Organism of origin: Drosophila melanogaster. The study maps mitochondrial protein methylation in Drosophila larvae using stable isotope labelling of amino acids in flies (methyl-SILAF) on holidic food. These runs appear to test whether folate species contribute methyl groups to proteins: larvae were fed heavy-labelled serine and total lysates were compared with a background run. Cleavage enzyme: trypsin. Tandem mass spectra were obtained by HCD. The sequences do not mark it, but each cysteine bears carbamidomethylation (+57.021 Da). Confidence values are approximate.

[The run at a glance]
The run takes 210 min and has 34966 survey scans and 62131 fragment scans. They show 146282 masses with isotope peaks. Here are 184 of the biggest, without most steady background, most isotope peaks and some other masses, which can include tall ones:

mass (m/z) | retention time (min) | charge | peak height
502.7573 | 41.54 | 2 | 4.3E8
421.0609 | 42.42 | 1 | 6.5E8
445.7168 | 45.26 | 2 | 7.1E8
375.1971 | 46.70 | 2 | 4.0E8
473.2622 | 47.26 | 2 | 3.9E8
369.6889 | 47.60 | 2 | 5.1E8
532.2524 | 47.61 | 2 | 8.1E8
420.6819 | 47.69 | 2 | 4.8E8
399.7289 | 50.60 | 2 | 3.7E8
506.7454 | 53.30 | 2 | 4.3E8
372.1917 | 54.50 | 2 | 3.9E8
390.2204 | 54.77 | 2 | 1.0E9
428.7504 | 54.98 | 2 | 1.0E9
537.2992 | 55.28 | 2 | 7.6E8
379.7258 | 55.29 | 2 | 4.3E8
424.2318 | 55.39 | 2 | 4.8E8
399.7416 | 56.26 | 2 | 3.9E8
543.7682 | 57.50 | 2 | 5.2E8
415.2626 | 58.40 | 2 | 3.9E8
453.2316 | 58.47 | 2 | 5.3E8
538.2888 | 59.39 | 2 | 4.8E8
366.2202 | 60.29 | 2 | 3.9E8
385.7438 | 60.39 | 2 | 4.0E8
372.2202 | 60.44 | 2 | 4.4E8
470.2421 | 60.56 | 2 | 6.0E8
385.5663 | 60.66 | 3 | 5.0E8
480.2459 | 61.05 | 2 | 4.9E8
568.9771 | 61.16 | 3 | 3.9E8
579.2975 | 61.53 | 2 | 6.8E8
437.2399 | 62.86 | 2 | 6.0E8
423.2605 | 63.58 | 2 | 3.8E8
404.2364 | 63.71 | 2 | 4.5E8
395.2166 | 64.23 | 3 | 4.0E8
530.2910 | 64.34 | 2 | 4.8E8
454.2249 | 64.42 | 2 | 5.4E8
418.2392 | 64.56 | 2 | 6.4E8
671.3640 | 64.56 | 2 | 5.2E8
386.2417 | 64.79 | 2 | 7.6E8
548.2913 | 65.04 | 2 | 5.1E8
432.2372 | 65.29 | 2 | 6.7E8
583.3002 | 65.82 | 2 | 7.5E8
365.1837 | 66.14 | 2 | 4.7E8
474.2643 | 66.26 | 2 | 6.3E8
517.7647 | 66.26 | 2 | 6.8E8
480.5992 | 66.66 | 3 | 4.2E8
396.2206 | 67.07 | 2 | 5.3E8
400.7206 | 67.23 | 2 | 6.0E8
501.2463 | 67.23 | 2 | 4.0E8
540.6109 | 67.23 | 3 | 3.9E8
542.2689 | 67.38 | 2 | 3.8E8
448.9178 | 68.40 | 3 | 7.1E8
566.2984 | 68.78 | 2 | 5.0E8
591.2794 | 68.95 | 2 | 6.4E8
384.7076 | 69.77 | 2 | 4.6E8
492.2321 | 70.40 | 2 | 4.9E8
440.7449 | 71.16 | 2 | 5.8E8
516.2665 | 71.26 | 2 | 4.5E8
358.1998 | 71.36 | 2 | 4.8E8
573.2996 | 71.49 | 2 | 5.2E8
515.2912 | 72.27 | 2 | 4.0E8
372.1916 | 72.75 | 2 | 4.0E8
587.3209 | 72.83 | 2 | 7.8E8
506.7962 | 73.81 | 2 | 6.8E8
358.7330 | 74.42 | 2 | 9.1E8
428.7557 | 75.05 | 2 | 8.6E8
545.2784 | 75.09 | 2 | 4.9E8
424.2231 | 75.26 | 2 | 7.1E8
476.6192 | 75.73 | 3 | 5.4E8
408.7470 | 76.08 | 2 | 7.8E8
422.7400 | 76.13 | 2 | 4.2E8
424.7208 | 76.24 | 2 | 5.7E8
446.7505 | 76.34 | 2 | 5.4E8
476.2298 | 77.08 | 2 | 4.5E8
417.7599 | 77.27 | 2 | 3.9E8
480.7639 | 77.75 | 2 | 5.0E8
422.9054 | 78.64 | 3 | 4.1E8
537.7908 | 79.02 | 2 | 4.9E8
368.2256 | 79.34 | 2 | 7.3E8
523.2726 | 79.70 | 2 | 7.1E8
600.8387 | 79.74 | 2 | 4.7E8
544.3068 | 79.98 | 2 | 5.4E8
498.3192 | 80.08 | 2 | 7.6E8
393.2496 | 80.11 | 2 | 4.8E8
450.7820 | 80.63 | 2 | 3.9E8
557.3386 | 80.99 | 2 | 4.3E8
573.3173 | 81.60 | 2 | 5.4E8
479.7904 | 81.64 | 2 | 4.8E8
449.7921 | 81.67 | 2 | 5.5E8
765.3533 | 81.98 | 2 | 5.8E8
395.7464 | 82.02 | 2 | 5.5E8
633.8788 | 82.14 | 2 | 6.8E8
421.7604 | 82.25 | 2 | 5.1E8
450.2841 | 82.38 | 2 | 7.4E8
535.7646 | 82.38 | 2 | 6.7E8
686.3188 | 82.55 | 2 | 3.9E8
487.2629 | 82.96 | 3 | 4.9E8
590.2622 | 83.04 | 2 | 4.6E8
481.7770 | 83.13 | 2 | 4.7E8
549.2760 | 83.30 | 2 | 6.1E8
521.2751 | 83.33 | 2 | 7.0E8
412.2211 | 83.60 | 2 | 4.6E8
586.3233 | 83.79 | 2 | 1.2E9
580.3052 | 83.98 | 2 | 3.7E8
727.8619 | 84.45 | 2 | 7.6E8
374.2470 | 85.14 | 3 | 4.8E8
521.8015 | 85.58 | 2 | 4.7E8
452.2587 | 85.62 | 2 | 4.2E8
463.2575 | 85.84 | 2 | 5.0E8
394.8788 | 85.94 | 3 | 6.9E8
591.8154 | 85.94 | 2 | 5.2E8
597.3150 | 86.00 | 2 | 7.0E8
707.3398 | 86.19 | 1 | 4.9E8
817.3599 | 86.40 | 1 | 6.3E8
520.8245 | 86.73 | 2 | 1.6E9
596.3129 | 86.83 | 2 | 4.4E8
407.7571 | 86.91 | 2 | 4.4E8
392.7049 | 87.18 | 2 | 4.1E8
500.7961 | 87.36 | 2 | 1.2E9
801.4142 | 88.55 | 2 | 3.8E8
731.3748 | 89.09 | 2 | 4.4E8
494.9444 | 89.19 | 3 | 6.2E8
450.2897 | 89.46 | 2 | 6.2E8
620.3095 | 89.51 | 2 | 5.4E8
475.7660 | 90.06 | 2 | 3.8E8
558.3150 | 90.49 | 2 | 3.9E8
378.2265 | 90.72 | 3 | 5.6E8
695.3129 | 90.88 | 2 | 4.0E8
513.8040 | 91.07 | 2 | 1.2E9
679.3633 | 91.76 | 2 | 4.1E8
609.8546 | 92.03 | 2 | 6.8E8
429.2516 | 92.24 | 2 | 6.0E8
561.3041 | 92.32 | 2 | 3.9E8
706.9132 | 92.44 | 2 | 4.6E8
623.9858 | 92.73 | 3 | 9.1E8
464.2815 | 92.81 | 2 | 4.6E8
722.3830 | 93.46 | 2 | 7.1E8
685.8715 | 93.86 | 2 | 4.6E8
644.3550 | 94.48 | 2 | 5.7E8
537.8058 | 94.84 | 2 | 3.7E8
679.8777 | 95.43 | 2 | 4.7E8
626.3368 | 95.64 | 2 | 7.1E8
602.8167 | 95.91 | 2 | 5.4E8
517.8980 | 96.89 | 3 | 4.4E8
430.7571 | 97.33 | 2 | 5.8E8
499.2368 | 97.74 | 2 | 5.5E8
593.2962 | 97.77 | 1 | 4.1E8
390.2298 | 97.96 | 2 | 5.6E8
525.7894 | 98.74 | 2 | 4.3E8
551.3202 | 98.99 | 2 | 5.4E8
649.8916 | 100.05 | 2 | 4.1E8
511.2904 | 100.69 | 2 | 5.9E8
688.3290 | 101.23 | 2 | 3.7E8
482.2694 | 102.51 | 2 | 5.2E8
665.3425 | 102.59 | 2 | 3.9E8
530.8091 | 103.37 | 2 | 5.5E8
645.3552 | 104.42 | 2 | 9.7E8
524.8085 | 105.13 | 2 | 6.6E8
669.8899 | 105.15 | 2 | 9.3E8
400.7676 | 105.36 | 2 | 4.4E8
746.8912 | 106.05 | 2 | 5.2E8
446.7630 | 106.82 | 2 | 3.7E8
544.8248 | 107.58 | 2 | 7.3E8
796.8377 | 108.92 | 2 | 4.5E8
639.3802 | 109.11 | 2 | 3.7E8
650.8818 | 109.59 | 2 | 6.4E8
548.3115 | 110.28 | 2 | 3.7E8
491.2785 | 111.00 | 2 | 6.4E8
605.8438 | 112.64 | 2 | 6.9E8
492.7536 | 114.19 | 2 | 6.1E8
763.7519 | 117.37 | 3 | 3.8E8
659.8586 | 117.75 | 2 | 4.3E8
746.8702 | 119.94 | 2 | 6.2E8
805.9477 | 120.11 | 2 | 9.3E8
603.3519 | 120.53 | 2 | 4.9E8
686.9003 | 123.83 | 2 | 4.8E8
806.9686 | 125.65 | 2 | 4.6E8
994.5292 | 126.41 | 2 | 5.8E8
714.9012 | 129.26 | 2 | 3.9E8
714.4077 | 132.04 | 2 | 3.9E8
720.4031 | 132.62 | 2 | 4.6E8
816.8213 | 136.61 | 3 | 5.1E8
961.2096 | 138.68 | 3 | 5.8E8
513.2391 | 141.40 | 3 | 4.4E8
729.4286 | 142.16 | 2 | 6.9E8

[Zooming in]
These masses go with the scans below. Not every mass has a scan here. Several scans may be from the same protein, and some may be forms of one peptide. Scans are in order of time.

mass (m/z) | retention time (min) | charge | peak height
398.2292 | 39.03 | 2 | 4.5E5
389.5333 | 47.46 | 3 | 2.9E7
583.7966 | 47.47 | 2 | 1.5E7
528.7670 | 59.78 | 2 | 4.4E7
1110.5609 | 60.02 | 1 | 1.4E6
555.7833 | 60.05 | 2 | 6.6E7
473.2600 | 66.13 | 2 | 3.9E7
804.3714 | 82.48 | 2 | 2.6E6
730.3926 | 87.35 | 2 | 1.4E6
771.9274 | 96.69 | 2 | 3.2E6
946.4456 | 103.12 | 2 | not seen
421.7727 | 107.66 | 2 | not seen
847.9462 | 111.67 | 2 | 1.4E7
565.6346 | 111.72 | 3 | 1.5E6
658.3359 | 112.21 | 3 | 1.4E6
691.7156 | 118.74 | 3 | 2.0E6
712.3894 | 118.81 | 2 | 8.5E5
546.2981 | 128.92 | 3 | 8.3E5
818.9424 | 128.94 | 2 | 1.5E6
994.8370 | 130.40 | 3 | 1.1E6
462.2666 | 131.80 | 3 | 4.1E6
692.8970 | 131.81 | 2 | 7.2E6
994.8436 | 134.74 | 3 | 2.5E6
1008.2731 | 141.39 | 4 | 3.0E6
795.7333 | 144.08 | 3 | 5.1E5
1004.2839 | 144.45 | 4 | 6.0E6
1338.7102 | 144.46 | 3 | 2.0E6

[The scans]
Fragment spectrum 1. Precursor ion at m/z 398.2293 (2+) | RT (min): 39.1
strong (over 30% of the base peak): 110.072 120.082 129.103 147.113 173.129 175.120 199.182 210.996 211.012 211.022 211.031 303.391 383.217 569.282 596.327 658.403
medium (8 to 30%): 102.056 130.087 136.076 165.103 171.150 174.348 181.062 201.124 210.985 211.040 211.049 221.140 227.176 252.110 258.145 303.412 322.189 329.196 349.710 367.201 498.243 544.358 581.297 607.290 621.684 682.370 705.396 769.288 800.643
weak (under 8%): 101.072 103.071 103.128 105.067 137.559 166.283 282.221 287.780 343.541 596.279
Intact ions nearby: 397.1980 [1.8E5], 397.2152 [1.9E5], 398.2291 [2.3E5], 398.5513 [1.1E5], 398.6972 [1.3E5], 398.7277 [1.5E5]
Fragment assignments:
m/z 175.120: y1 +R
m/z 383.217: y3 +HA
m/z 498.243: y4 +D
m/z 569.282: y5 +A
m/z 682.370: y6 +L
m/z 227.176: b2 +IL
m/z 199.182: a2
m/z 110.072: Imm-H
Assignment: ILADHAR
Match confidence: 95%
From: Alanine--tRNA ligase, mitochondrial (AlaRS-m, Q9VRJ1)

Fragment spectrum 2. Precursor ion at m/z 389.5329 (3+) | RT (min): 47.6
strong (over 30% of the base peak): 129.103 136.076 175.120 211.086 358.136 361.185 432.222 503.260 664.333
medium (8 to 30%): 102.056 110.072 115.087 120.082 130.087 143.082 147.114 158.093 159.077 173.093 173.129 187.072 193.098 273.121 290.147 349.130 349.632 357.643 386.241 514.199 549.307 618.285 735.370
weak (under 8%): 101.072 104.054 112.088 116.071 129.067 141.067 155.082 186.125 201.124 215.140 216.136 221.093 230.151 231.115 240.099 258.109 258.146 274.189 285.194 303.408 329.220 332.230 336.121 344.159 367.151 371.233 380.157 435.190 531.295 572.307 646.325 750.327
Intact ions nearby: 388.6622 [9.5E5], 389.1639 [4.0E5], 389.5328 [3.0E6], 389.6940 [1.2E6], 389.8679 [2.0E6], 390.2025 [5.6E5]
Fragment assignments:
m/z 175.120: y1 +R
m/z 290.147: y2 +D
m/z 361.185: y3 +A
m/z 432.222: y4 +A
m/z 503.260: y5 +A
m/z 618.285: y6 +D
m/z 230.151: b2 +KT
m/z 329.220: b3 +V
m/z 386.241: b4 +G
m/z 549.307: b5 +Y
m/z 664.333: b6 +D
m/z 735.370: b7 +A
m/z 158.093: y1-NH3
m/z 273.121: y2-NH3
m/z 344.159: y3-NH3
m/z 531.295: b5-H2O
m/z 646.325: b6-H2O
m/z 115.087: int. AA-CO
m/z 143.082: int. AA
m/z 159.077: int. DA-CO
m/z 173.129: int. TV-CO
m/z 187.072: int. DA
m/z 193.098: int. GY-CO
m/z 201.124: int. TV
m/z 221.093: int. GY
m/z 258.109: int. DAA
m/z 258.146: int. TVG
m/z 336.121: int. GYD
m/z 435.190: int. VGYD
m/z 112.088: Imm-R-NH3
m/z 136.076: Imm-Y
Assignment: KTVGYDAAADR
Match confidence: 99%
From: FI01422p (Spn43Ab, A1Z6V5)

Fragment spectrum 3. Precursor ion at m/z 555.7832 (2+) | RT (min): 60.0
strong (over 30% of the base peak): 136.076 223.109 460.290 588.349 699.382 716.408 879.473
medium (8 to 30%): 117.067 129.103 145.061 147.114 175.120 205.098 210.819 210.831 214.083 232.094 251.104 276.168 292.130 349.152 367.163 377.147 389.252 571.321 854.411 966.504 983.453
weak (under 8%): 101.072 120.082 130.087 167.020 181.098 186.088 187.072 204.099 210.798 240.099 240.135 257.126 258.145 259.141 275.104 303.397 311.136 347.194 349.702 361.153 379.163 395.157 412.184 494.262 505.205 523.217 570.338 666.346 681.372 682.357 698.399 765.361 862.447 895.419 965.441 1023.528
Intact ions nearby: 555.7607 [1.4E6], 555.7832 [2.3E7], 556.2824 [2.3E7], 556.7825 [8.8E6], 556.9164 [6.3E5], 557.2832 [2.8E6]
Fragment assignments:
m/z 175.120: y1 +R
m/z 276.168: y2 +T
m/z 389.252: y3 +L
m/z 460.290: y4 +A
m/z 588.349: y5 +Q
m/z 716.408: y6 +Q
m/z 879.473: y7 +Y
m/z 966.504: y8 +S
m/z 1023.528: y9 +G
m/z 145.061: b2 +SG
m/z 232.094: b3 +S
m/z 395.157: b4 +Y
m/z 523.217: b5 +Q
m/z 259.141: y2-NH3
m/z 570.338: y5-H2O
m/z 571.321: y5-NH3
m/z 698.399: y6-H2O
m/z 699.382: y6-NH3
m/z 349.702: y6-H2O(2+)
m/z 862.447: y7-NH3
m/z 214.083: b3-H2O
m/z 377.147: b4-H2O
m/z 505.205: b5-H2O
m/z 117.067: a2
m/z 204.099: a3
m/z 367.163: a4
m/z 223.109: int. SY-CO
m/z 251.104: int. SY
m/z 257.126: int. QQ
m/z 292.130: int. YQ
m/z 361.153: int. SYQ-H2O
m/z 379.163: int. SYQ
m/z 101.072: Imm-Q
m/z 136.076: Imm-Y
Assignment: SGSYQQALTR
Match confidence: 99%
From: FI01422p (Spn43Ab, A1Z6V5)
Likely interfering peptide: KEGMTAFAEK (2+), giving y1 147.114, b2 258.145, y3 347.194, y4 494.262, y6 666.346, b7 765.361, y8 854.411, b9 965.441, y9 983.453

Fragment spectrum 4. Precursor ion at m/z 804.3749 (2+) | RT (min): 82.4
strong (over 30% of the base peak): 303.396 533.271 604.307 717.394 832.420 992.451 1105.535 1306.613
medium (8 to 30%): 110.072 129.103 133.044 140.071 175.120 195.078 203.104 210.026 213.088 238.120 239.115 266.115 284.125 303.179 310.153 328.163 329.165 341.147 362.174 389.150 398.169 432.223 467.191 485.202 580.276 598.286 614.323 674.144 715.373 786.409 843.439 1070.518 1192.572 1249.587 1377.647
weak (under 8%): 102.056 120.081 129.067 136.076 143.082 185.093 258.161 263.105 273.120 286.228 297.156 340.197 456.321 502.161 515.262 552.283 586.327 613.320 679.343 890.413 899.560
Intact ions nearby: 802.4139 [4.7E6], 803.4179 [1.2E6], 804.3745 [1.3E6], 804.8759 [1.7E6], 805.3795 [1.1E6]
Fragment assignments:
m/z 175.120: y1 +R
m/z 303.179: y2 +Q
m/z 432.223: y3 +E
m/z 533.271: y4 +T
m/z 604.307: y5 +A
m/z 717.394: y6 +L
m/z 832.420: y7 +D
m/z 992.451: y8 +C
m/z 1105.535: y9 +L
m/z 1192.572: y10 +S
m/z 1249.587: y11 +G
m/z 1306.613: y12 +G
m/z 1377.647: y13 +A
m/z 515.262: y4-H2O
m/z 213.088: b2-H2O
m/z 284.125: b3-H2O
m/z 341.147: b4-H2O
m/z 398.169: b5-H2O
m/z 485.202: b6-H2O
m/z 598.286: b7-H2O
m/z 102.056: a1
m/z 203.104: a2
m/z 129.067: int. AG
m/z 273.120: int. AGGS
m/z 389.150: int. LCD
m/z 133.044: Imm-C(cam)
Assignment: ETAGGSLCDLATEQR
Match confidence: 99%
From: Alanine--tRNA ligase, mitochondrial (AlaRS-m, Q9VRJ1)

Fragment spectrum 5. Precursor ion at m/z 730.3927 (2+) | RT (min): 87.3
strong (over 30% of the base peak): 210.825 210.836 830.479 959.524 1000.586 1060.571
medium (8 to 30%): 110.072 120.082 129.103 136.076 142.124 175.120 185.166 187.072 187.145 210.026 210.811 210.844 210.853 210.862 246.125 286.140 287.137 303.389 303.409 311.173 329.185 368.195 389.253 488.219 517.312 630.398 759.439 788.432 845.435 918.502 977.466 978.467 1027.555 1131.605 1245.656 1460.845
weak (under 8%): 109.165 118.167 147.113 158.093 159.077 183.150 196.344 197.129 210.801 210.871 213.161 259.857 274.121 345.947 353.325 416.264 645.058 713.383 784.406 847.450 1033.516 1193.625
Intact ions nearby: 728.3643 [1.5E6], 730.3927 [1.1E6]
Fragment assignments:
m/z 175.120: y1 +R
m/z 389.253: y3 +TI
m/z 517.312: y4 +Q
m/z 630.398: y5 +L
m/z 759.439: y6 +E
m/z 830.479: y7 +A
m/z 959.524: y8 +E
m/z 1060.571: y9 +T
m/z 1131.605: y10 +A
m/z 1245.656: y11 +N
m/z 329.185: b3 +LTN
m/z 158.093: y1-NH3
m/z 197.129: b2-H2O
m/z 311.173: b3-H2O
m/z 187.145: a2
m/z 287.137: int. TNA
Assignment: LTNATEAELQTIR
Match confidence: 99%
From: Alanine--tRNA ligase, mitochondrial (AlaRS-m, Q9VRJ1)

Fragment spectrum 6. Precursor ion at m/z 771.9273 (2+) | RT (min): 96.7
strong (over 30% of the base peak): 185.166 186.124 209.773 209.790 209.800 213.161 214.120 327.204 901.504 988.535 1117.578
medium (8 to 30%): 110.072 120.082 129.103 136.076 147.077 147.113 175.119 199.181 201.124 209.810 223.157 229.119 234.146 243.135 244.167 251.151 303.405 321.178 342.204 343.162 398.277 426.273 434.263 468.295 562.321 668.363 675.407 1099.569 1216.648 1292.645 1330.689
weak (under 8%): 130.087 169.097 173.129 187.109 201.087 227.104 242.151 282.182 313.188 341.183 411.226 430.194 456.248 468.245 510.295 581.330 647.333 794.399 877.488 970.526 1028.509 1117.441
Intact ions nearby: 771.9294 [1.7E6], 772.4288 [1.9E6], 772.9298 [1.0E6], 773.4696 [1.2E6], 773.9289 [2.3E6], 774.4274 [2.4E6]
Fragment assignments:
m/z 147.113: y1 +K
m/z 234.146: y2 +S
m/z 321.178: y3 +S
m/z 434.263: y4 +L
m/z 562.321: y5 +Q
m/z 675.407: y6 +L
m/z 901.504: y8 +PE
m/z 988.535: y9 +S
m/z 1117.578: y10 +E
m/z 1216.648: y11 +V
m/z 1330.689: y12 +N
m/z 213.161: b2 +LV
m/z 327.204: b3 +N
m/z 426.273: b4 +V
m/z 129.103: y1-H2O
m/z 130.087: y1-NH3
m/z 970.526: y9-H2O
m/z 1099.569: y10-H2O
m/z 185.166: a2
m/z 398.277: a4
m/z 173.129: int. LS-CO
m/z 186.124: int. VN-CO
m/z 201.124: int. LS
m/z 214.120: int. VN
m/z 227.104: int. PE
m/z 229.119: int. VE
m/z 242.151: int. LQ
m/z 243.135: int. EL
m/z 313.188: int. VNV
m/z 343.162: int. NVE
m/z 430.194: int. NVES
m/z 468.245: int. PELQ
m/z 581.330: int. PELQL
m/z 668.363: int. PELQLS
Assignment: LVNVESPELQLSSK
Match confidence: 99%
From: Alanine--tRNA ligase, mitochondrial (AlaRS-m, Q9VRJ1)

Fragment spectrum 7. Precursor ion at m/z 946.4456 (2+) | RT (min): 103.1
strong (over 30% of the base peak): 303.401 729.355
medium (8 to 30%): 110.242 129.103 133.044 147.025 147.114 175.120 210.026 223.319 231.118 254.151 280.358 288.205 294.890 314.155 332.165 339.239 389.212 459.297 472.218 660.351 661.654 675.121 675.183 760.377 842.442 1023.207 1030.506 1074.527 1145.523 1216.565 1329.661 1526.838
Fragment assignments:
m/z 147.114: y1 +K
m/z 389.212: y3 +NQ
m/z 729.355: y6 +PDQ
m/z 842.442: y7 +L
m/z 1030.506: y9 +GM
m/z 1145.523: y10 +D
m/z 1216.565: y11 +A
m/z 1329.661: y12 +L
m/z 231.118: b2 +MV
m/z 332.165: b3 +T
m/z 129.103: y1-H2O
m/z 314.155: b3-H2O
m/z 133.044: Imm-C(cam)
Assignment: MVTACLADGMLPDQNQK
Match confidence: 99%
From: Alanine--tRNA ligase, mitochondrial (AlaRS-m, Q9VRJ1)

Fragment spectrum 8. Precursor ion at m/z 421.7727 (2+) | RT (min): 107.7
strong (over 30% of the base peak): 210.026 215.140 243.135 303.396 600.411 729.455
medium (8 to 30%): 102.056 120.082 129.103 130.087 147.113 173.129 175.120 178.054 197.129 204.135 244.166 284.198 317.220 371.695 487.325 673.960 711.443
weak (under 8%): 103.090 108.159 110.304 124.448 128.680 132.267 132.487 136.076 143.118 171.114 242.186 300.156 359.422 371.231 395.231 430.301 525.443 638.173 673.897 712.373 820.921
Fragment assignments:
m/z 147.113: y1 +K
m/z 204.135: y2 +G
m/z 317.220: y3 +L
m/z 430.301: y4 +L
m/z 487.325: y5 +G
m/z 244.166: y5(2+)
m/z 600.411: y6 +L
m/z 729.455: y7 +E
m/z 243.135: b2 +LE
m/z 129.103: y1-H2O
m/z 130.087: y1-NH3
m/z 711.443: y7-H2O
m/z 395.231: b4-H2O
m/z 215.140: a2
m/z 143.118: int. LG-CO
m/z 171.114: int. LG
m/z 284.198: int. LGL
m/z 300.156: int. ELG
m/z 102.056: Imm-E
Assignment: LELGLLGK
Match confidence: 99%
From: Alanine--tRNA ligase, mitochondrial (AlaRS-m, Q9VRJ1)

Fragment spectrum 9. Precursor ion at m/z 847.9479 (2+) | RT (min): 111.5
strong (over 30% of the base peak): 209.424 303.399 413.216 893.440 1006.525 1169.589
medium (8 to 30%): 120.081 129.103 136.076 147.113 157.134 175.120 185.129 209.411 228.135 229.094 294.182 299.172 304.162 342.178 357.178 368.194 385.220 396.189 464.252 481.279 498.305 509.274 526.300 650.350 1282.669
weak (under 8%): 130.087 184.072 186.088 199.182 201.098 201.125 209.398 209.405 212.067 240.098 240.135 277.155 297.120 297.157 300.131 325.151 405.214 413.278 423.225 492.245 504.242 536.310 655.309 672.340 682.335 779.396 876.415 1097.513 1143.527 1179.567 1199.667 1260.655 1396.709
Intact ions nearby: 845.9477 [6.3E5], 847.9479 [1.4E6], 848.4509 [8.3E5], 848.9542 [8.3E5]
Fragment assignments:
m/z 147.113: y1 +K
m/z 294.182: y2 +F
m/z 423.225: y3 +E
m/z 536.310: y4 +L
m/z 650.350: y5 +N
m/z 779.396: y6 +E
m/z 893.440: y7 +N
m/z 1006.525: y8 +I
m/z 1169.589: y9 +Y
m/z 1282.669: y10 +I
m/z 1396.709: y11 +N
m/z 185.129: b2 +LA
m/z 299.172: b3 +N
m/z 413.216: b4 +N
m/z 526.300: b5 +I
m/z 129.103: y1-H2O
m/z 130.087: y1-NH3
m/z 277.155: y2-NH3
m/z 405.214: y3-H2O
m/z 876.415: y7-NH3
m/z 396.189: b4-NH3
m/z 509.274: b5-NH3
m/z 672.340: b6-NH3
m/z 157.134: a2
m/z 385.220: a4
m/z 498.305: a5
m/z 186.088: int. AN
m/z 201.098: int. NN-CO
m/z 228.135: int. NI
m/z 229.094: int. NN
m/z 300.131: int. ANN
m/z 342.178: int. NNI
m/z 357.178: int. INE
m/z 120.081: Imm-F
m/z 136.076: Imm-Y
Assignment: LANNIYINENLEFK
Match confidence: 99%
From: FI01422p (Spn43Ab, A1Z6V5)

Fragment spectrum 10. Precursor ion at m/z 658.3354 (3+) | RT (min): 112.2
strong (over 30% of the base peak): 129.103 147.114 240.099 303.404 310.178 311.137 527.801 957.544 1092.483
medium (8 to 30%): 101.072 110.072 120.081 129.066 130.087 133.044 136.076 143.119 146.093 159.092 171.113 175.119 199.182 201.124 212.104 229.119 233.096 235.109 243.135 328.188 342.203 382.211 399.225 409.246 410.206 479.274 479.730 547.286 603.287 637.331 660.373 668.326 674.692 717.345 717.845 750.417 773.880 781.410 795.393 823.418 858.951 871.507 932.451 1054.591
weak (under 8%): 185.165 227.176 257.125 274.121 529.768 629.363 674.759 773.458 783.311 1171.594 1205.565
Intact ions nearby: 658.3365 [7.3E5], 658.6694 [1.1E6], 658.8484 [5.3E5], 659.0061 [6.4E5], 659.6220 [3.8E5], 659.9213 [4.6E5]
Fragment assignments:
m/z 147.114: y1 +K
m/z 310.178: y2 +Y
m/z 409.246: y3 +V
m/z 795.393: y6 +EQE
m/z 932.451: y7 +H
m/z 1092.483: y8 +C
m/z 1205.565: y9 +I
m/z 603.287: y9(2+)
m/z 717.345: y11(2+) +DL
m/z 773.880: y12(2+) +I
m/z 823.418: y13(2+) +V
m/z 257.125: b2 +QQ
m/z 129.103: y1-H2O
m/z 130.087: y1-NH3
m/z 240.099: b2-NH3
m/z 311.137: b3-NH3
m/z 410.206: b4-NH3
m/z 637.331: b6-H2O
m/z 750.417: b7-H2O
m/z 101.072: a1
m/z 328.188: int. VID
m/z 342.203: int. IDL
m/z 399.225: int. AVID
m/z 110.072: Imm-H
m/z 133.044: Imm-C(cam)
m/z 136.076: Imm-Y
m/z 717.845: y11(2+)+i
Assignment: QQAVIDLICHEQEVYK
Match confidence: 99%
From: Alanine--tRNA ligase, mitochondrial (AlaRS-m, Q9VRJ1)

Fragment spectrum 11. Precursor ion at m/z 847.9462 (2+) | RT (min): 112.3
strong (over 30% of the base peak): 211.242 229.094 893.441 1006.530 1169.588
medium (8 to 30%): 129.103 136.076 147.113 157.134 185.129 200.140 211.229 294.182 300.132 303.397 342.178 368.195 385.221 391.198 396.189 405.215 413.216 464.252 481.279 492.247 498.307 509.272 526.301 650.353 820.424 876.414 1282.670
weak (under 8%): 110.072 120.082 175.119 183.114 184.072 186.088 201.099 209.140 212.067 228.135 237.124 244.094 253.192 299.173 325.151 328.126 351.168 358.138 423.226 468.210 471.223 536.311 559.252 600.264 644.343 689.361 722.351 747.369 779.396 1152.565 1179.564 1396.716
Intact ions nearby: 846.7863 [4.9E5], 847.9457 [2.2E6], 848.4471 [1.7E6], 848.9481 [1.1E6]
Same precursor as scan 9. Shared peaks include that scan's y4, y5, y6, y7, y8, y9, y10 and y11.
Fragment assignments:
m/z 147.113: y1 +K
m/z 294.182: y2 +F
m/z 423.226: y3 +E
m/z 536.311: y4 +L
m/z 650.353: y5 +N
m/z 779.396: y6 +E
m/z 893.441: y7 +N
m/z 1006.530: y8 +I
m/z 1169.588: y9 +Y
m/z 1282.670: y10 +I
m/z 1396.716: y11 +N
m/z 185.129: b2 +LA
m/z 299.173: b3 +N
m/z 413.216: b4 +N
m/z 526.301: b5 +I
m/z 689.361: b6 +Y
m/z 129.103: y1-H2O
m/z 405.215: y3-H2O
m/z 876.414: y7-NH3
m/z 1152.565: y9-NH3
m/z 747.369: y12-NH3(2+)
m/z 396.189: b4-NH3
m/z 509.272: b5-NH3
m/z 157.134: a2
m/z 385.221: a4
m/z 498.307: a5
m/z 186.088: int. AN
m/z 200.140: int. NI-CO
m/z 201.099: int. NN-CO
m/z 228.135: int. NI
m/z 229.094: int. NN
m/z 244.094: int. NE
m/z 300.132: int. ANN
m/z 342.178: int. NNI
m/z 358.138: int. NEN
m/z 391.198: int. NIY
m/z 471.223: int. INEN
m/z 120.082: Imm-F
m/z 136.076: Imm-Y
Assignment: LANNIYINENLEFK
Match confidence: 99%
From: FI01422p (Spn43Ab, A1Z6V5)

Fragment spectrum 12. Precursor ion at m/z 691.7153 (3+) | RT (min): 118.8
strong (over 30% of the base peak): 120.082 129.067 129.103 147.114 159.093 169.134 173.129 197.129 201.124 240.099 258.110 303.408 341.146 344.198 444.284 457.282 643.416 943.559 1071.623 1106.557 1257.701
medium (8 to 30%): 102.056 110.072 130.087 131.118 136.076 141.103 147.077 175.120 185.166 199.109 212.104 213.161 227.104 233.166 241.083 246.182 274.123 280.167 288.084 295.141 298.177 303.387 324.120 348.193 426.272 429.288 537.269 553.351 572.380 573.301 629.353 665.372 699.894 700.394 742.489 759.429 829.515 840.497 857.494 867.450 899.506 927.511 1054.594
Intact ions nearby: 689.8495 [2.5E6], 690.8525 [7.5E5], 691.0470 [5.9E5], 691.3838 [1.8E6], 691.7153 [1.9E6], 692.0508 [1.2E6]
Fragment assignments: no ion series assigned
Assignment: no confident match

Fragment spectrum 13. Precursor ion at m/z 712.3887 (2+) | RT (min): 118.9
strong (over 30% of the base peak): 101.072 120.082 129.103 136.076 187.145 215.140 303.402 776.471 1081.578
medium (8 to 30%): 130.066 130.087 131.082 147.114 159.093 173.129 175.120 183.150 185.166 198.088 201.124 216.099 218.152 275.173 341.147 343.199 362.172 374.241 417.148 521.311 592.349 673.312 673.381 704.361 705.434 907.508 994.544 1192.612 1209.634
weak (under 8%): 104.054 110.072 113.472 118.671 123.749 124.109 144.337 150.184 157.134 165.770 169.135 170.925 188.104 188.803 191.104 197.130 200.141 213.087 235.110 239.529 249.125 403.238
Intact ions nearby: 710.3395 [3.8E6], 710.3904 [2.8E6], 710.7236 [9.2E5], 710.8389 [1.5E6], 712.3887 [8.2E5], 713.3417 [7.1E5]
Fragment assignments:
m/z 147.114: y1 +K
m/z 218.152: y2 +A
m/z 275.173: y3 +G
m/z 374.241: y4 +V
m/z 521.311: y5 +F
m/z 592.349: y6 +A
m/z 705.434: y7 +L
m/z 776.471: y8 +A
m/z 907.508: y9 +M
m/z 994.544: y10 +S
m/z 1081.578: y11 +S
m/z 1209.634: y12 +Q
m/z 215.140: b2 +TI
m/z 343.199: b3 +Q
m/z 129.103: y1-H2O
m/z 130.087: y1-NH3
m/z 200.141: y2-H2O
m/z 201.124: y2-NH3
m/z 1192.612: y12-NH3
m/z 197.130: b2-H2O
m/z 187.145: a2
m/z 188.104: int. QS-CO
m/z 198.088: int. QS-H2O
m/z 216.099: int. QS
m/z 403.238: int. ALAF
m/z 101.072: Imm-Q
m/z 104.054: Imm-M
m/z 120.082: Imm-F
Assignment: TIQSSMALAFVGAK
Match confidence: 99%
From: FI01422p (Spn43Ab, A1Z6V5)

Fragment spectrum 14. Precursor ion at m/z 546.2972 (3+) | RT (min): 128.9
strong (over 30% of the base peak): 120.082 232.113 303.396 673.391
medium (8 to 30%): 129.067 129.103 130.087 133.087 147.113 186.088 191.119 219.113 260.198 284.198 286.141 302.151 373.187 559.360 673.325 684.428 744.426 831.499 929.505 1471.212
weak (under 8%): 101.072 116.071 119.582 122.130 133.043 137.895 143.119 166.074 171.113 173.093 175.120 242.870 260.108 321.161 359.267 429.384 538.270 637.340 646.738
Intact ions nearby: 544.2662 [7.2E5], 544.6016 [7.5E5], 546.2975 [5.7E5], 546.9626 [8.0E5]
Fragment assignments:
m/z 147.113: y1 +K
m/z 260.198: y2 +L
m/z 359.267: y3 +V
m/z 673.391: y6 +AEN
m/z 744.426: y7 +A
m/z 929.505: y9 +GQ
m/z 219.113: b2 +FA
m/z 538.270: b5 +FTA
m/z 637.340: b6 +V
m/z 129.103: y1-H2O
m/z 130.087: y1-NH3
m/z 191.119: a2
m/z 101.072: Imm-Q
m/z 120.082: Imm-F
Assignment: FAFTAVAGQAAENVLK
Match confidence: 99%
From: Alanine--tRNA ligase, mitochondrial (AlaRS-m, Q9VRJ1)

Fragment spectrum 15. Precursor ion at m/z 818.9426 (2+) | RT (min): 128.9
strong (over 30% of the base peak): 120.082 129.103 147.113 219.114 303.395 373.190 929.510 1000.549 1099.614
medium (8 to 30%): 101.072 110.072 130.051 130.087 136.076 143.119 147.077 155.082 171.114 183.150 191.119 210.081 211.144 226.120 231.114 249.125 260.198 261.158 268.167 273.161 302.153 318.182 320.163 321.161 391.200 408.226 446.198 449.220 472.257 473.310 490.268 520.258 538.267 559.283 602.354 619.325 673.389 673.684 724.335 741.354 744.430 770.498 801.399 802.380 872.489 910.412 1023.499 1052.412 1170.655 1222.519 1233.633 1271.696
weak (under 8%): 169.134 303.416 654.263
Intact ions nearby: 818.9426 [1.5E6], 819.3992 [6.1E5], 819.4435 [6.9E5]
The same neutral mass as scan 14, in a different charge state and at about the same time. Recurring here: scan 14's b2, b5, y1, y2, y6, y7 and y9.
Fragment assignments:
m/z 147.113: y1 +K
m/z 260.198: y2 +L
m/z 473.310: y4 +NV
m/z 602.354: y5 +E
m/z 673.389: y6 +A
m/z 744.430: y7 +A
m/z 872.489: y8 +Q
m/z 929.510: y9 +G
m/z 1000.549: y10 +A
m/z 1099.614: y11 +V
m/z 1170.655: y12 +A
m/z 1271.696: y13 +T
m/z 219.114: b2 +FA
m/z 538.267: b5 +FTA
m/z 129.103: y1-H2O
m/z 130.087: y1-NH3
m/z 449.220: b4-H2O
m/z 520.258: b5-H2O
m/z 619.325: b6-H2O
m/z 191.119: a2
m/z 143.119: int. AV-CO
m/z 171.114: int. AV
m/z 231.114: int. FT-H2O
m/z 249.125: int. FT
m/z 302.153: int. AFT-H2O
m/z 320.163: int. AFT
m/z 391.200: int. AFTA
m/z 101.072: Imm-Q
m/z 120.082: Imm-F
Assignment: FAFTAVAGQAAENVLK
Match confidence: 99%
From: Alanine--tRNA ligase, mitochondrial (AlaRS-m, Q9VRJ1)

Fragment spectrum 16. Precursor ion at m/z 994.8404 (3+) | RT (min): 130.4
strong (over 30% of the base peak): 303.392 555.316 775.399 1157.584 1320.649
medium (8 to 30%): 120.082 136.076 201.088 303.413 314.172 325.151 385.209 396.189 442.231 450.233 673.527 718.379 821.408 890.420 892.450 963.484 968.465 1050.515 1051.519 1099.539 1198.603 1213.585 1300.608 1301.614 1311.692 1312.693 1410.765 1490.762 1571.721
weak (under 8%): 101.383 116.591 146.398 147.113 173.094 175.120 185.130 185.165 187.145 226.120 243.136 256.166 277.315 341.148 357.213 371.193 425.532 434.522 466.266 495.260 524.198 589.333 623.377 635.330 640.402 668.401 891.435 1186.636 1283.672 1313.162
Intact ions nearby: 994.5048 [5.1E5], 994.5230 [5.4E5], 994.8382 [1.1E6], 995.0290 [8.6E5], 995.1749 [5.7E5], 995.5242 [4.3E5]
Fragment assignments:
m/z 175.120: y1 +R
m/z 635.330: y5
m/z 821.408: y6 +W
m/z 892.450: y7 +A
m/z 963.484: y8 +A
m/z 1050.515: y9 +S
m/z 1213.585: y10 +Y
m/z 1300.608: y11 +S
m/z 1571.721: y14 +N(+0.98)GV
m/z 201.088: b2 +AE
m/z 314.172: b3 +L
m/z 1099.539: b10
m/z 1198.603: b11 +V
m/z 1311.692: b12 +I
m/z 1410.765: b13 +V
m/z 173.094: a2
m/z 371.193: int. VN(+0.98)GV
m/z 385.209: int. IVN(+0.98)G
m/z 120.082: Imm-F
m/z 136.076: Imm-Y
m/z 1051.519: y9+i
m/z 1301.614: y11+i
m/z 1312.693: b12+i
Assignment: AELLNDRTEGVIVN(+0.98)GVSYSAAWQNAFR via the M+1 peak
Match confidence: 65%
Other contenders: AELLNDRTEGVIVNGVSYSAAWQNAFR via the M+2 peak, probability 25%
From: a variant or close relative of FI01422p (Spn43Ab, A1Z6V5)

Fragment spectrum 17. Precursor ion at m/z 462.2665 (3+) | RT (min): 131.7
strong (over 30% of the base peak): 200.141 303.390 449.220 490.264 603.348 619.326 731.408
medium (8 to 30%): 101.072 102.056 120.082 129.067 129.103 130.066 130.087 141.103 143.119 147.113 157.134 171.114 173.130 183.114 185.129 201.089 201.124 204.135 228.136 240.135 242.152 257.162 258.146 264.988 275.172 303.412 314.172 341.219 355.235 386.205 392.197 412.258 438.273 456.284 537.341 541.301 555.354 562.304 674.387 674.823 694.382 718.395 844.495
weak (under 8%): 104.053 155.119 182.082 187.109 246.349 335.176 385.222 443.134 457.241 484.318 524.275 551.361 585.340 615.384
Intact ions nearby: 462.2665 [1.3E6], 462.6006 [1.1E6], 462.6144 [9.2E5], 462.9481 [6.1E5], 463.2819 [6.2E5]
Fragment assignments:
m/z 147.113: y1 +K
m/z 275.172: y2 +Q
m/z 490.264: y4 +SQ
m/z 603.348: y5 +L
m/z 674.387: y6 +A
m/z 731.408: y7 +G
m/z 844.495: y8 +I
m/z 228.136: b2 +NL
m/z 341.219: b3 +L
m/z 412.258: b4 +A
m/z 541.301: b5 +E
m/z 129.103: y1-H2O
m/z 130.087: y1-NH3
m/z 257.162: y2-H2O
m/z 258.146: y2-NH3
m/z 385.222: y3-H2O
m/z 386.205: y3-NH3
m/z 585.340: y5-H2O
m/z 524.275: b5-NH3
m/z 694.382: b7-NH3
m/z 200.141: a2
m/z 129.067: int. GA
m/z 143.119: int. IG-CO
m/z 157.134: int. LA-CO
m/z 171.114: int. IG
m/z 185.129: int. LA
m/z 201.089: int. AE
m/z 242.152: int. IGA
m/z 314.172: int. LAE
m/z 355.235: int. IGAL
m/z 457.241: int. LSQQ
m/z 101.072: Imm-Q
m/z 102.056: Imm-E
Assignment: NLLAEIGALSQQK
Match confidence: 99%
From: a variant or close relative of FI01422p (Spn43Ab, A1Z6V5)
Likely interfering peptide: VTVALALVGIGGMGK (3+), giving b2 201.124, y2 204.135, y3 335.176, y4 392.197, y5 449.220, b5 484.318, b6 555.354, y6 562.304, y7 619.326, y8 718.395

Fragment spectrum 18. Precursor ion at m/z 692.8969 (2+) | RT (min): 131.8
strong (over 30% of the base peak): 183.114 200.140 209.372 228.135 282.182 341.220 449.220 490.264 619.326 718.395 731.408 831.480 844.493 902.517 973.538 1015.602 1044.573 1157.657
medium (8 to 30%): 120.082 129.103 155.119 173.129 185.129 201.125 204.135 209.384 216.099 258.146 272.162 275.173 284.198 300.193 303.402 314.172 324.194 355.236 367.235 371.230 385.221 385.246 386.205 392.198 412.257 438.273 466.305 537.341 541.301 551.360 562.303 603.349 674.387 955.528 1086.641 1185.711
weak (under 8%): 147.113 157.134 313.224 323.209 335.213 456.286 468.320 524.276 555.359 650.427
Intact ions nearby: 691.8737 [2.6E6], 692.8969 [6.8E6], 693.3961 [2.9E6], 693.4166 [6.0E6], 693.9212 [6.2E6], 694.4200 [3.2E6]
Same neutral mass as scan 17, at another charge and at about the same time. Shared peaks include scan 17's b5, y1, y2, y4, y5, y6, y7 and y8.
Fragment assignments:
m/z 147.113: y1 +K
m/z 275.173: y2 +Q
m/z 490.264: y4 +SQ
m/z 603.349: y5 +L
m/z 674.387: y6 +A
m/z 731.408: y7 +G
m/z 844.493: y8 +I
m/z 973.538: y9 +E
m/z 1044.573: y10 +A
m/z 1157.657: y11 +L
m/z 228.135: b2 +NL
m/z 341.220: b3 +L
m/z 412.257: b4 +A
m/z 541.301: b5 +E
m/z 129.103: y1-H2O
m/z 258.146: y2-NH3
m/z 385.221: y3-H2O
m/z 386.205: y3-NH3
m/z 955.528: y9-H2O
m/z 323.209: b3-H2O
m/z 324.194: b3-NH3
m/z 524.276: b5-NH3
m/z 200.140: a2
m/z 313.224: a3
m/z 157.134: int. LA-CO
m/z 185.129: int. LA
m/z 216.099: int. SQ
m/z 272.162: int. ALS
m/z 314.172: int. LAE
m/z 355.236: int. IGAL
Assignment: NLLAEIGALSQQK
Match confidence: 99%
From: a variant or close relative of FI01422p (Spn43Ab, A1Z6V5)
Likely interfering peptide: VTVALALVGIGGMGK (2+), giving b2 201.125, y2 204.135, b3 300.193, b4 371.230, y4 392.198, y5 449.220, y6 562.303, y7 619.326, y8 718.395, y9 831.480, y10 902.517, y11 1015.602, y12 1086.641, y13 1185.711

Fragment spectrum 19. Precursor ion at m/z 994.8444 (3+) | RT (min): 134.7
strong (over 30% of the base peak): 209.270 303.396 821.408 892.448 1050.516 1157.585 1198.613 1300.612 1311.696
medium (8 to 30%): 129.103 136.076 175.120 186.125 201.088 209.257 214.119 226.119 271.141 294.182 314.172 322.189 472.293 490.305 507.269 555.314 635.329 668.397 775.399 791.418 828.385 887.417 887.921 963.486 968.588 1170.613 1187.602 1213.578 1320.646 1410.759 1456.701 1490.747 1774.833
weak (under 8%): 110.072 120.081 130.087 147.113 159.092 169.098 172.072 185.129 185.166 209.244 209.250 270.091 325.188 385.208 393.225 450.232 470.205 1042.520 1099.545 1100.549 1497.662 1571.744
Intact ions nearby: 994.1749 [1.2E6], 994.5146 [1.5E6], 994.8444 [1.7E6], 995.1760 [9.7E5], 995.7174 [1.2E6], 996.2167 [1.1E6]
Fragment assignments:
m/z 175.120: y1 +R
m/z 322.189: y2 +F
m/z 393.225: y3 +A
m/z 507.269: y4 +N
m/z 635.329: y5 +Q
m/z 821.408: y6 +W
m/z 892.448: y7 +A
m/z 963.486: y8 +A
m/z 1050.516: y9 +S
m/z 1213.578: y10 +Y
m/z 1300.612: y11 +S
m/z 1456.701: y13 +GV
m/z 201.088: b2 +AE
m/z 314.172: b3 +L
m/z 1042.520: b9
m/z 1099.545: b10 +G
m/z 1198.613: b11 +V
m/z 1311.696: b12 +I
m/z 1410.759: b13 +V
m/z 791.418: b15(2+) +NG
m/z 1170.613: a11
m/z 1490.747: prec(2+)
m/z 172.072: int. NG
m/z 186.125: int. VN-CO
m/z 214.119: int. VN
m/z 271.141: int. VNG
m/z 120.081: Imm-F
m/z 136.076: Imm-Y
m/z 159.092: Imm-W
m/z 1100.549: b10+i
Assignment: AELLNDRTEGVIVNGVSYSAAWQNAFR via the M+2 peak
Match confidence: 98%
From: a variant or close relative of FI01422p (Spn43Ab, A1Z6V5)

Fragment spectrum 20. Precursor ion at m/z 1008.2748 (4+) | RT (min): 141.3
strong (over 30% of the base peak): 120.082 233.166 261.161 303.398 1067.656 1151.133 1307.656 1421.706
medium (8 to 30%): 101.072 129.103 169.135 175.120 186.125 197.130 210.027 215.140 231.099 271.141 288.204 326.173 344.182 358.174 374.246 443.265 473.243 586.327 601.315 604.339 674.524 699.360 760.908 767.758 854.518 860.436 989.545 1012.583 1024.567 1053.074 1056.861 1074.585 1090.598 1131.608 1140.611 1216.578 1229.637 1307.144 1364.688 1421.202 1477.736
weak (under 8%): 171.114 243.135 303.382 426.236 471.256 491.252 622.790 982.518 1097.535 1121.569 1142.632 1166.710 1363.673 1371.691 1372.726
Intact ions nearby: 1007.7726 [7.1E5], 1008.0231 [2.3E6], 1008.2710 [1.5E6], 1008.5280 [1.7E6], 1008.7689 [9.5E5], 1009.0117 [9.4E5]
Fragment assignments: no ion series assigned
Assignment: no confident match

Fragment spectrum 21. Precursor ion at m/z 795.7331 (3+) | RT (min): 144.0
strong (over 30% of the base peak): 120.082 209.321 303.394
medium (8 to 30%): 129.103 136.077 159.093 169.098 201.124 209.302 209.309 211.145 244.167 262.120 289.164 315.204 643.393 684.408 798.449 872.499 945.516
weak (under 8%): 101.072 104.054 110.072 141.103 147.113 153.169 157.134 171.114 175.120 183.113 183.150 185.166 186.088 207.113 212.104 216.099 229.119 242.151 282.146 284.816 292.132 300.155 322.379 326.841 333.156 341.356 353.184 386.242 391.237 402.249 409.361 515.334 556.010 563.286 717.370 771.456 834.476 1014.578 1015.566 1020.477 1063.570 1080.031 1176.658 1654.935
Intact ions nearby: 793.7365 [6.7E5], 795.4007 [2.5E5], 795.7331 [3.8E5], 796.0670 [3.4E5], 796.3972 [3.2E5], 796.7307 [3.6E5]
Fragment assignments:
m/z 147.113: y1 +K
m/z 244.167: y2 +P
m/z 315.204: y3 +A
m/z 386.242: y4 +A
m/z 684.408: y7 +GQI
m/z 798.449: y8 +N
m/z 945.516: y9 +F
m/z 262.120: b2 +FN
m/z 333.156: b3 +A
m/z 129.103: y1-H2O
m/z 101.072: Imm-Q
m/z 120.082: Imm-F
m/z 159.093: Imm-W
Assignment: FNASAWLQSFADTFNGQIAAPK via the M+1 peak
Match confidence: 90%
From: Alanine--tRNA ligase, mitochondrial (AlaRS-m, Q9VRJ1)

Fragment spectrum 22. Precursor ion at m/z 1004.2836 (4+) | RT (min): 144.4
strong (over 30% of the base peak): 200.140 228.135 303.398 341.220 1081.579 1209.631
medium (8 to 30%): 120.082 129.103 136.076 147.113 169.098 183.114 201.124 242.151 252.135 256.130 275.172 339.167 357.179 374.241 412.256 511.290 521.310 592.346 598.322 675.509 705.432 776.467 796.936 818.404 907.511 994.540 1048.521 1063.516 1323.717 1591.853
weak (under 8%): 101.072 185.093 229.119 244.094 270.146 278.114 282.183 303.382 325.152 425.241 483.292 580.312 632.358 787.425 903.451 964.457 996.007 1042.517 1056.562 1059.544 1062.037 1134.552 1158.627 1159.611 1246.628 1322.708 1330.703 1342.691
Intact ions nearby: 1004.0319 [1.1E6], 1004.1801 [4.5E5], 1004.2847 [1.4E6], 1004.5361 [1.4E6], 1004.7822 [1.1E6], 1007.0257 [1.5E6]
Fragment assignments:
m/z 147.113: y1 +K
m/z 275.172: y3 +GA
m/z 374.241: y4 +V
m/z 521.310: y5 +F
m/z 592.346: y6 +A
m/z 705.432: y7 +L
m/z 776.467: y8 +A
m/z 907.511: y9 +M
m/z 994.540: y10 +S
m/z 1081.579: y11 +S
m/z 1209.631: y12 +Q
m/z 1322.708: y13 +I
m/z 1591.853: y16 +PAT
m/z 228.135: b2 +NL
m/z 341.220: b3 +L
m/z 412.256: b4 +A
m/z 483.292: b5 +A
m/z 598.322: b6 +D
m/z 1059.544: b10
m/z 1158.627: b11 +V
m/z 129.103: y1-H2O
m/z 201.124: y2-NH3
m/z 787.425: y16-H2O(2+)
m/z 580.312: b6-H2O
m/z 1042.517: b10-NH3
m/z 200.140: a2
m/z 169.098: int. PA
m/z 185.093: int. SP
m/z 229.119: int. DL
m/z 242.151: int. IQ
m/z 244.094: int. NE
m/z 252.135: int. PAT-H2O
m/z 256.130: int. SPA
m/z 270.146: int. PAT
m/z 278.114: int. YN
m/z 339.167: int. LNE-H2O
m/z 357.179: int. LNE
m/z 511.290: int. PATIQ
m/z 101.072: Imm-Q
m/z 120.082: Imm-F
m/z 136.076: Imm-Y
m/z 1323.717: y13+i
Assignment: NLLAADLYNAVAADHLNENVVISPATIQSSMALAFVGAK via the M+2 peak
Match confidence: 80%
Other contenders: NLLAADLYNAVAADHLN(+0.98)ENVVISPATIQSSMALAFVGAK via the M+1 peak, probability 10%; NLLAADLYNAVAADHLNEN(+0.98)VVISPATIQSSMALAFVGAK via the M+1 peak, probability 10%
From: FI01422p (Spn43Ab, A1Z6V5)

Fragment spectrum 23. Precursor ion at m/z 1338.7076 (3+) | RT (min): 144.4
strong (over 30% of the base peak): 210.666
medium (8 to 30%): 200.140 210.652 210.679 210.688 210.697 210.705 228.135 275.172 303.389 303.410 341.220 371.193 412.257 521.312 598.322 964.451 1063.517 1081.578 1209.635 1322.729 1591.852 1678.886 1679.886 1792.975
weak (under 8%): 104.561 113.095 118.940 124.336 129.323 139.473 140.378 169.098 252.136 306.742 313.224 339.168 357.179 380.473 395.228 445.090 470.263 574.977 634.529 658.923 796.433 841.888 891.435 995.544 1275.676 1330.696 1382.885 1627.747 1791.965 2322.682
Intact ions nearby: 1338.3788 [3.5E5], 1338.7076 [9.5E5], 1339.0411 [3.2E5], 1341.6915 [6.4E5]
Fragment assignments:
m/z 275.172: y3 +GAK
m/z 521.312: y5 +FV
m/z 1081.578: y11
m/z 1209.635: y12 +Q
m/z 1322.729: y13 +I
m/z 1591.852: y16 +PAT
m/z 796.433: y16(2+)
m/z 1678.886: y17 +S
m/z 1791.965: y18 +I
m/z 228.135: b2 +NL
m/z 341.220: b3 +L
m/z 412.257: b4 +A
m/z 598.322: b6 +AD
m/z 395.228: b4-NH3
m/z 200.140: a2
m/z 313.224: a3
m/z 339.168: int. LNE-H2O
m/z 357.179: int. LNE
m/z 371.193: int. LAAD
m/z 1679.886: y17+i
m/z 1792.975: y18+i
Assignment: NLLAADLYNAVAADHLNENVVISPATIQSSMALAFVGAK via the M+2 peak
Match confidence: 70%
Other contenders: NLLAADLYNAVAADHLNEN(+0.98)VVISPATIQSSMALAFVGAK via the M+1 peak, probability 5%; NLLAADLYN(+0.98)AVAADHLNENVVISPATIQSSMALAFVGAK via the M+1 peak, probability 5%; NLLAADLYNAVAADHLN(+0.98)ENVVISPATIQSSMALAFVGAK via the M+1 peak, probability 5%
From: FI01422p (Spn43Ab, A1Z6V5)

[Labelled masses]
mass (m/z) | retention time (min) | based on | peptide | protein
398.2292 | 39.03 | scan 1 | ILADHAR | AlaRS-m
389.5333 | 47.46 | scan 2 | KTVGYDAAADR | Spn43Ab
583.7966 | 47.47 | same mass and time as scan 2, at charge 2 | KTVGYDAAADR | Spn43Ab
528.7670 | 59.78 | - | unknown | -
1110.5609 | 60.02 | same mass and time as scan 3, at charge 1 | SGSYQQALTR | Spn43Ab
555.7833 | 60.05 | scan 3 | SGSYQQALTR | Spn43Ab
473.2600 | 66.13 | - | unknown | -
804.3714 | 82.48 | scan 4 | ETAGGSLCDLATEQR | AlaRS-m
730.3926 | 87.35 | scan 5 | LTNATEAELQTIR | AlaRS-m
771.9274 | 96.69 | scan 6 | LVNVESPELQLSSK | AlaRS-m
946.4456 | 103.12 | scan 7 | MVTACLADGMLPDQNQK | AlaRS-m
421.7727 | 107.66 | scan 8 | LELGLLGK | AlaRS-m
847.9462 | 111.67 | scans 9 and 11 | LANNIYINENLEFK | Spn43Ab
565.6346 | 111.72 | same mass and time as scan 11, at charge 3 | LANNIYINENLEFK | Spn43Ab
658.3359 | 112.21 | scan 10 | QQAVIDLICHEQEVYK | AlaRS-m
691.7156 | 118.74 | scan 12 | unknown | -
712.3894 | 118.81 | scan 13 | TIQSSMALAFVGAK | Spn43Ab
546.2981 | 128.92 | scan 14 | FAFTAVAGQAAENVLK | AlaRS-m
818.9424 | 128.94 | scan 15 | FAFTAVAGQAAENVLK | AlaRS-m
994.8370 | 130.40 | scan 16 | AELLNDRTEGVIVN(+0.98)GVSYSAAWQNAFR via the M+1 peak (uncertain) | a variant or close relative of Spn43Ab
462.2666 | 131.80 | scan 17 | NLLAEIGALSQQK | a variant or close relative of Spn43Ab
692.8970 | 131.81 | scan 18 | NLLAEIGALSQQK | a variant or close relative of Spn43Ab
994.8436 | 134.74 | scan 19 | AELLNDRTEGVIVNGVSYSAAWQNAFR via the M+2 peak | a variant or close relative of Spn43Ab
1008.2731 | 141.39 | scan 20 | unknown | -
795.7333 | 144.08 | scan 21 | FNASAWLQSFADTFNGQIAAPK via the M+1 peak | AlaRS-m
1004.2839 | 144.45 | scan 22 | NLLAADLYNAVAADHLNENVVISPATIQSSMALAFVGAK via the M+2 peak (uncertain) | Spn43Ab
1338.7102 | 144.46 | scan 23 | NLLAADLYNAVAADHLNENVVISPATIQSSMALAFVGAK via the M+2 peak (uncertain) | Spn43Ab

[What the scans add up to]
- Scans 1, 4, 5, 6, 7, 8, 10, 14, 15 and 21: 9 peptides of Alanine--tRNA ligase, mitochondrial (AlaRS-m, Q9VRJ1). These scans cover residues 305-328, 372-387, 489-503, 688-695, 750-763, 793-808, 829-841 and 953-974 of its 1012 residues.
- Scans 2, 3, 9, 11, 13, 16, 17, 18, 19, 22 and 23: 7 peptides of FI01422p (Spn43Ab, A1Z6V5) or of its close relatives.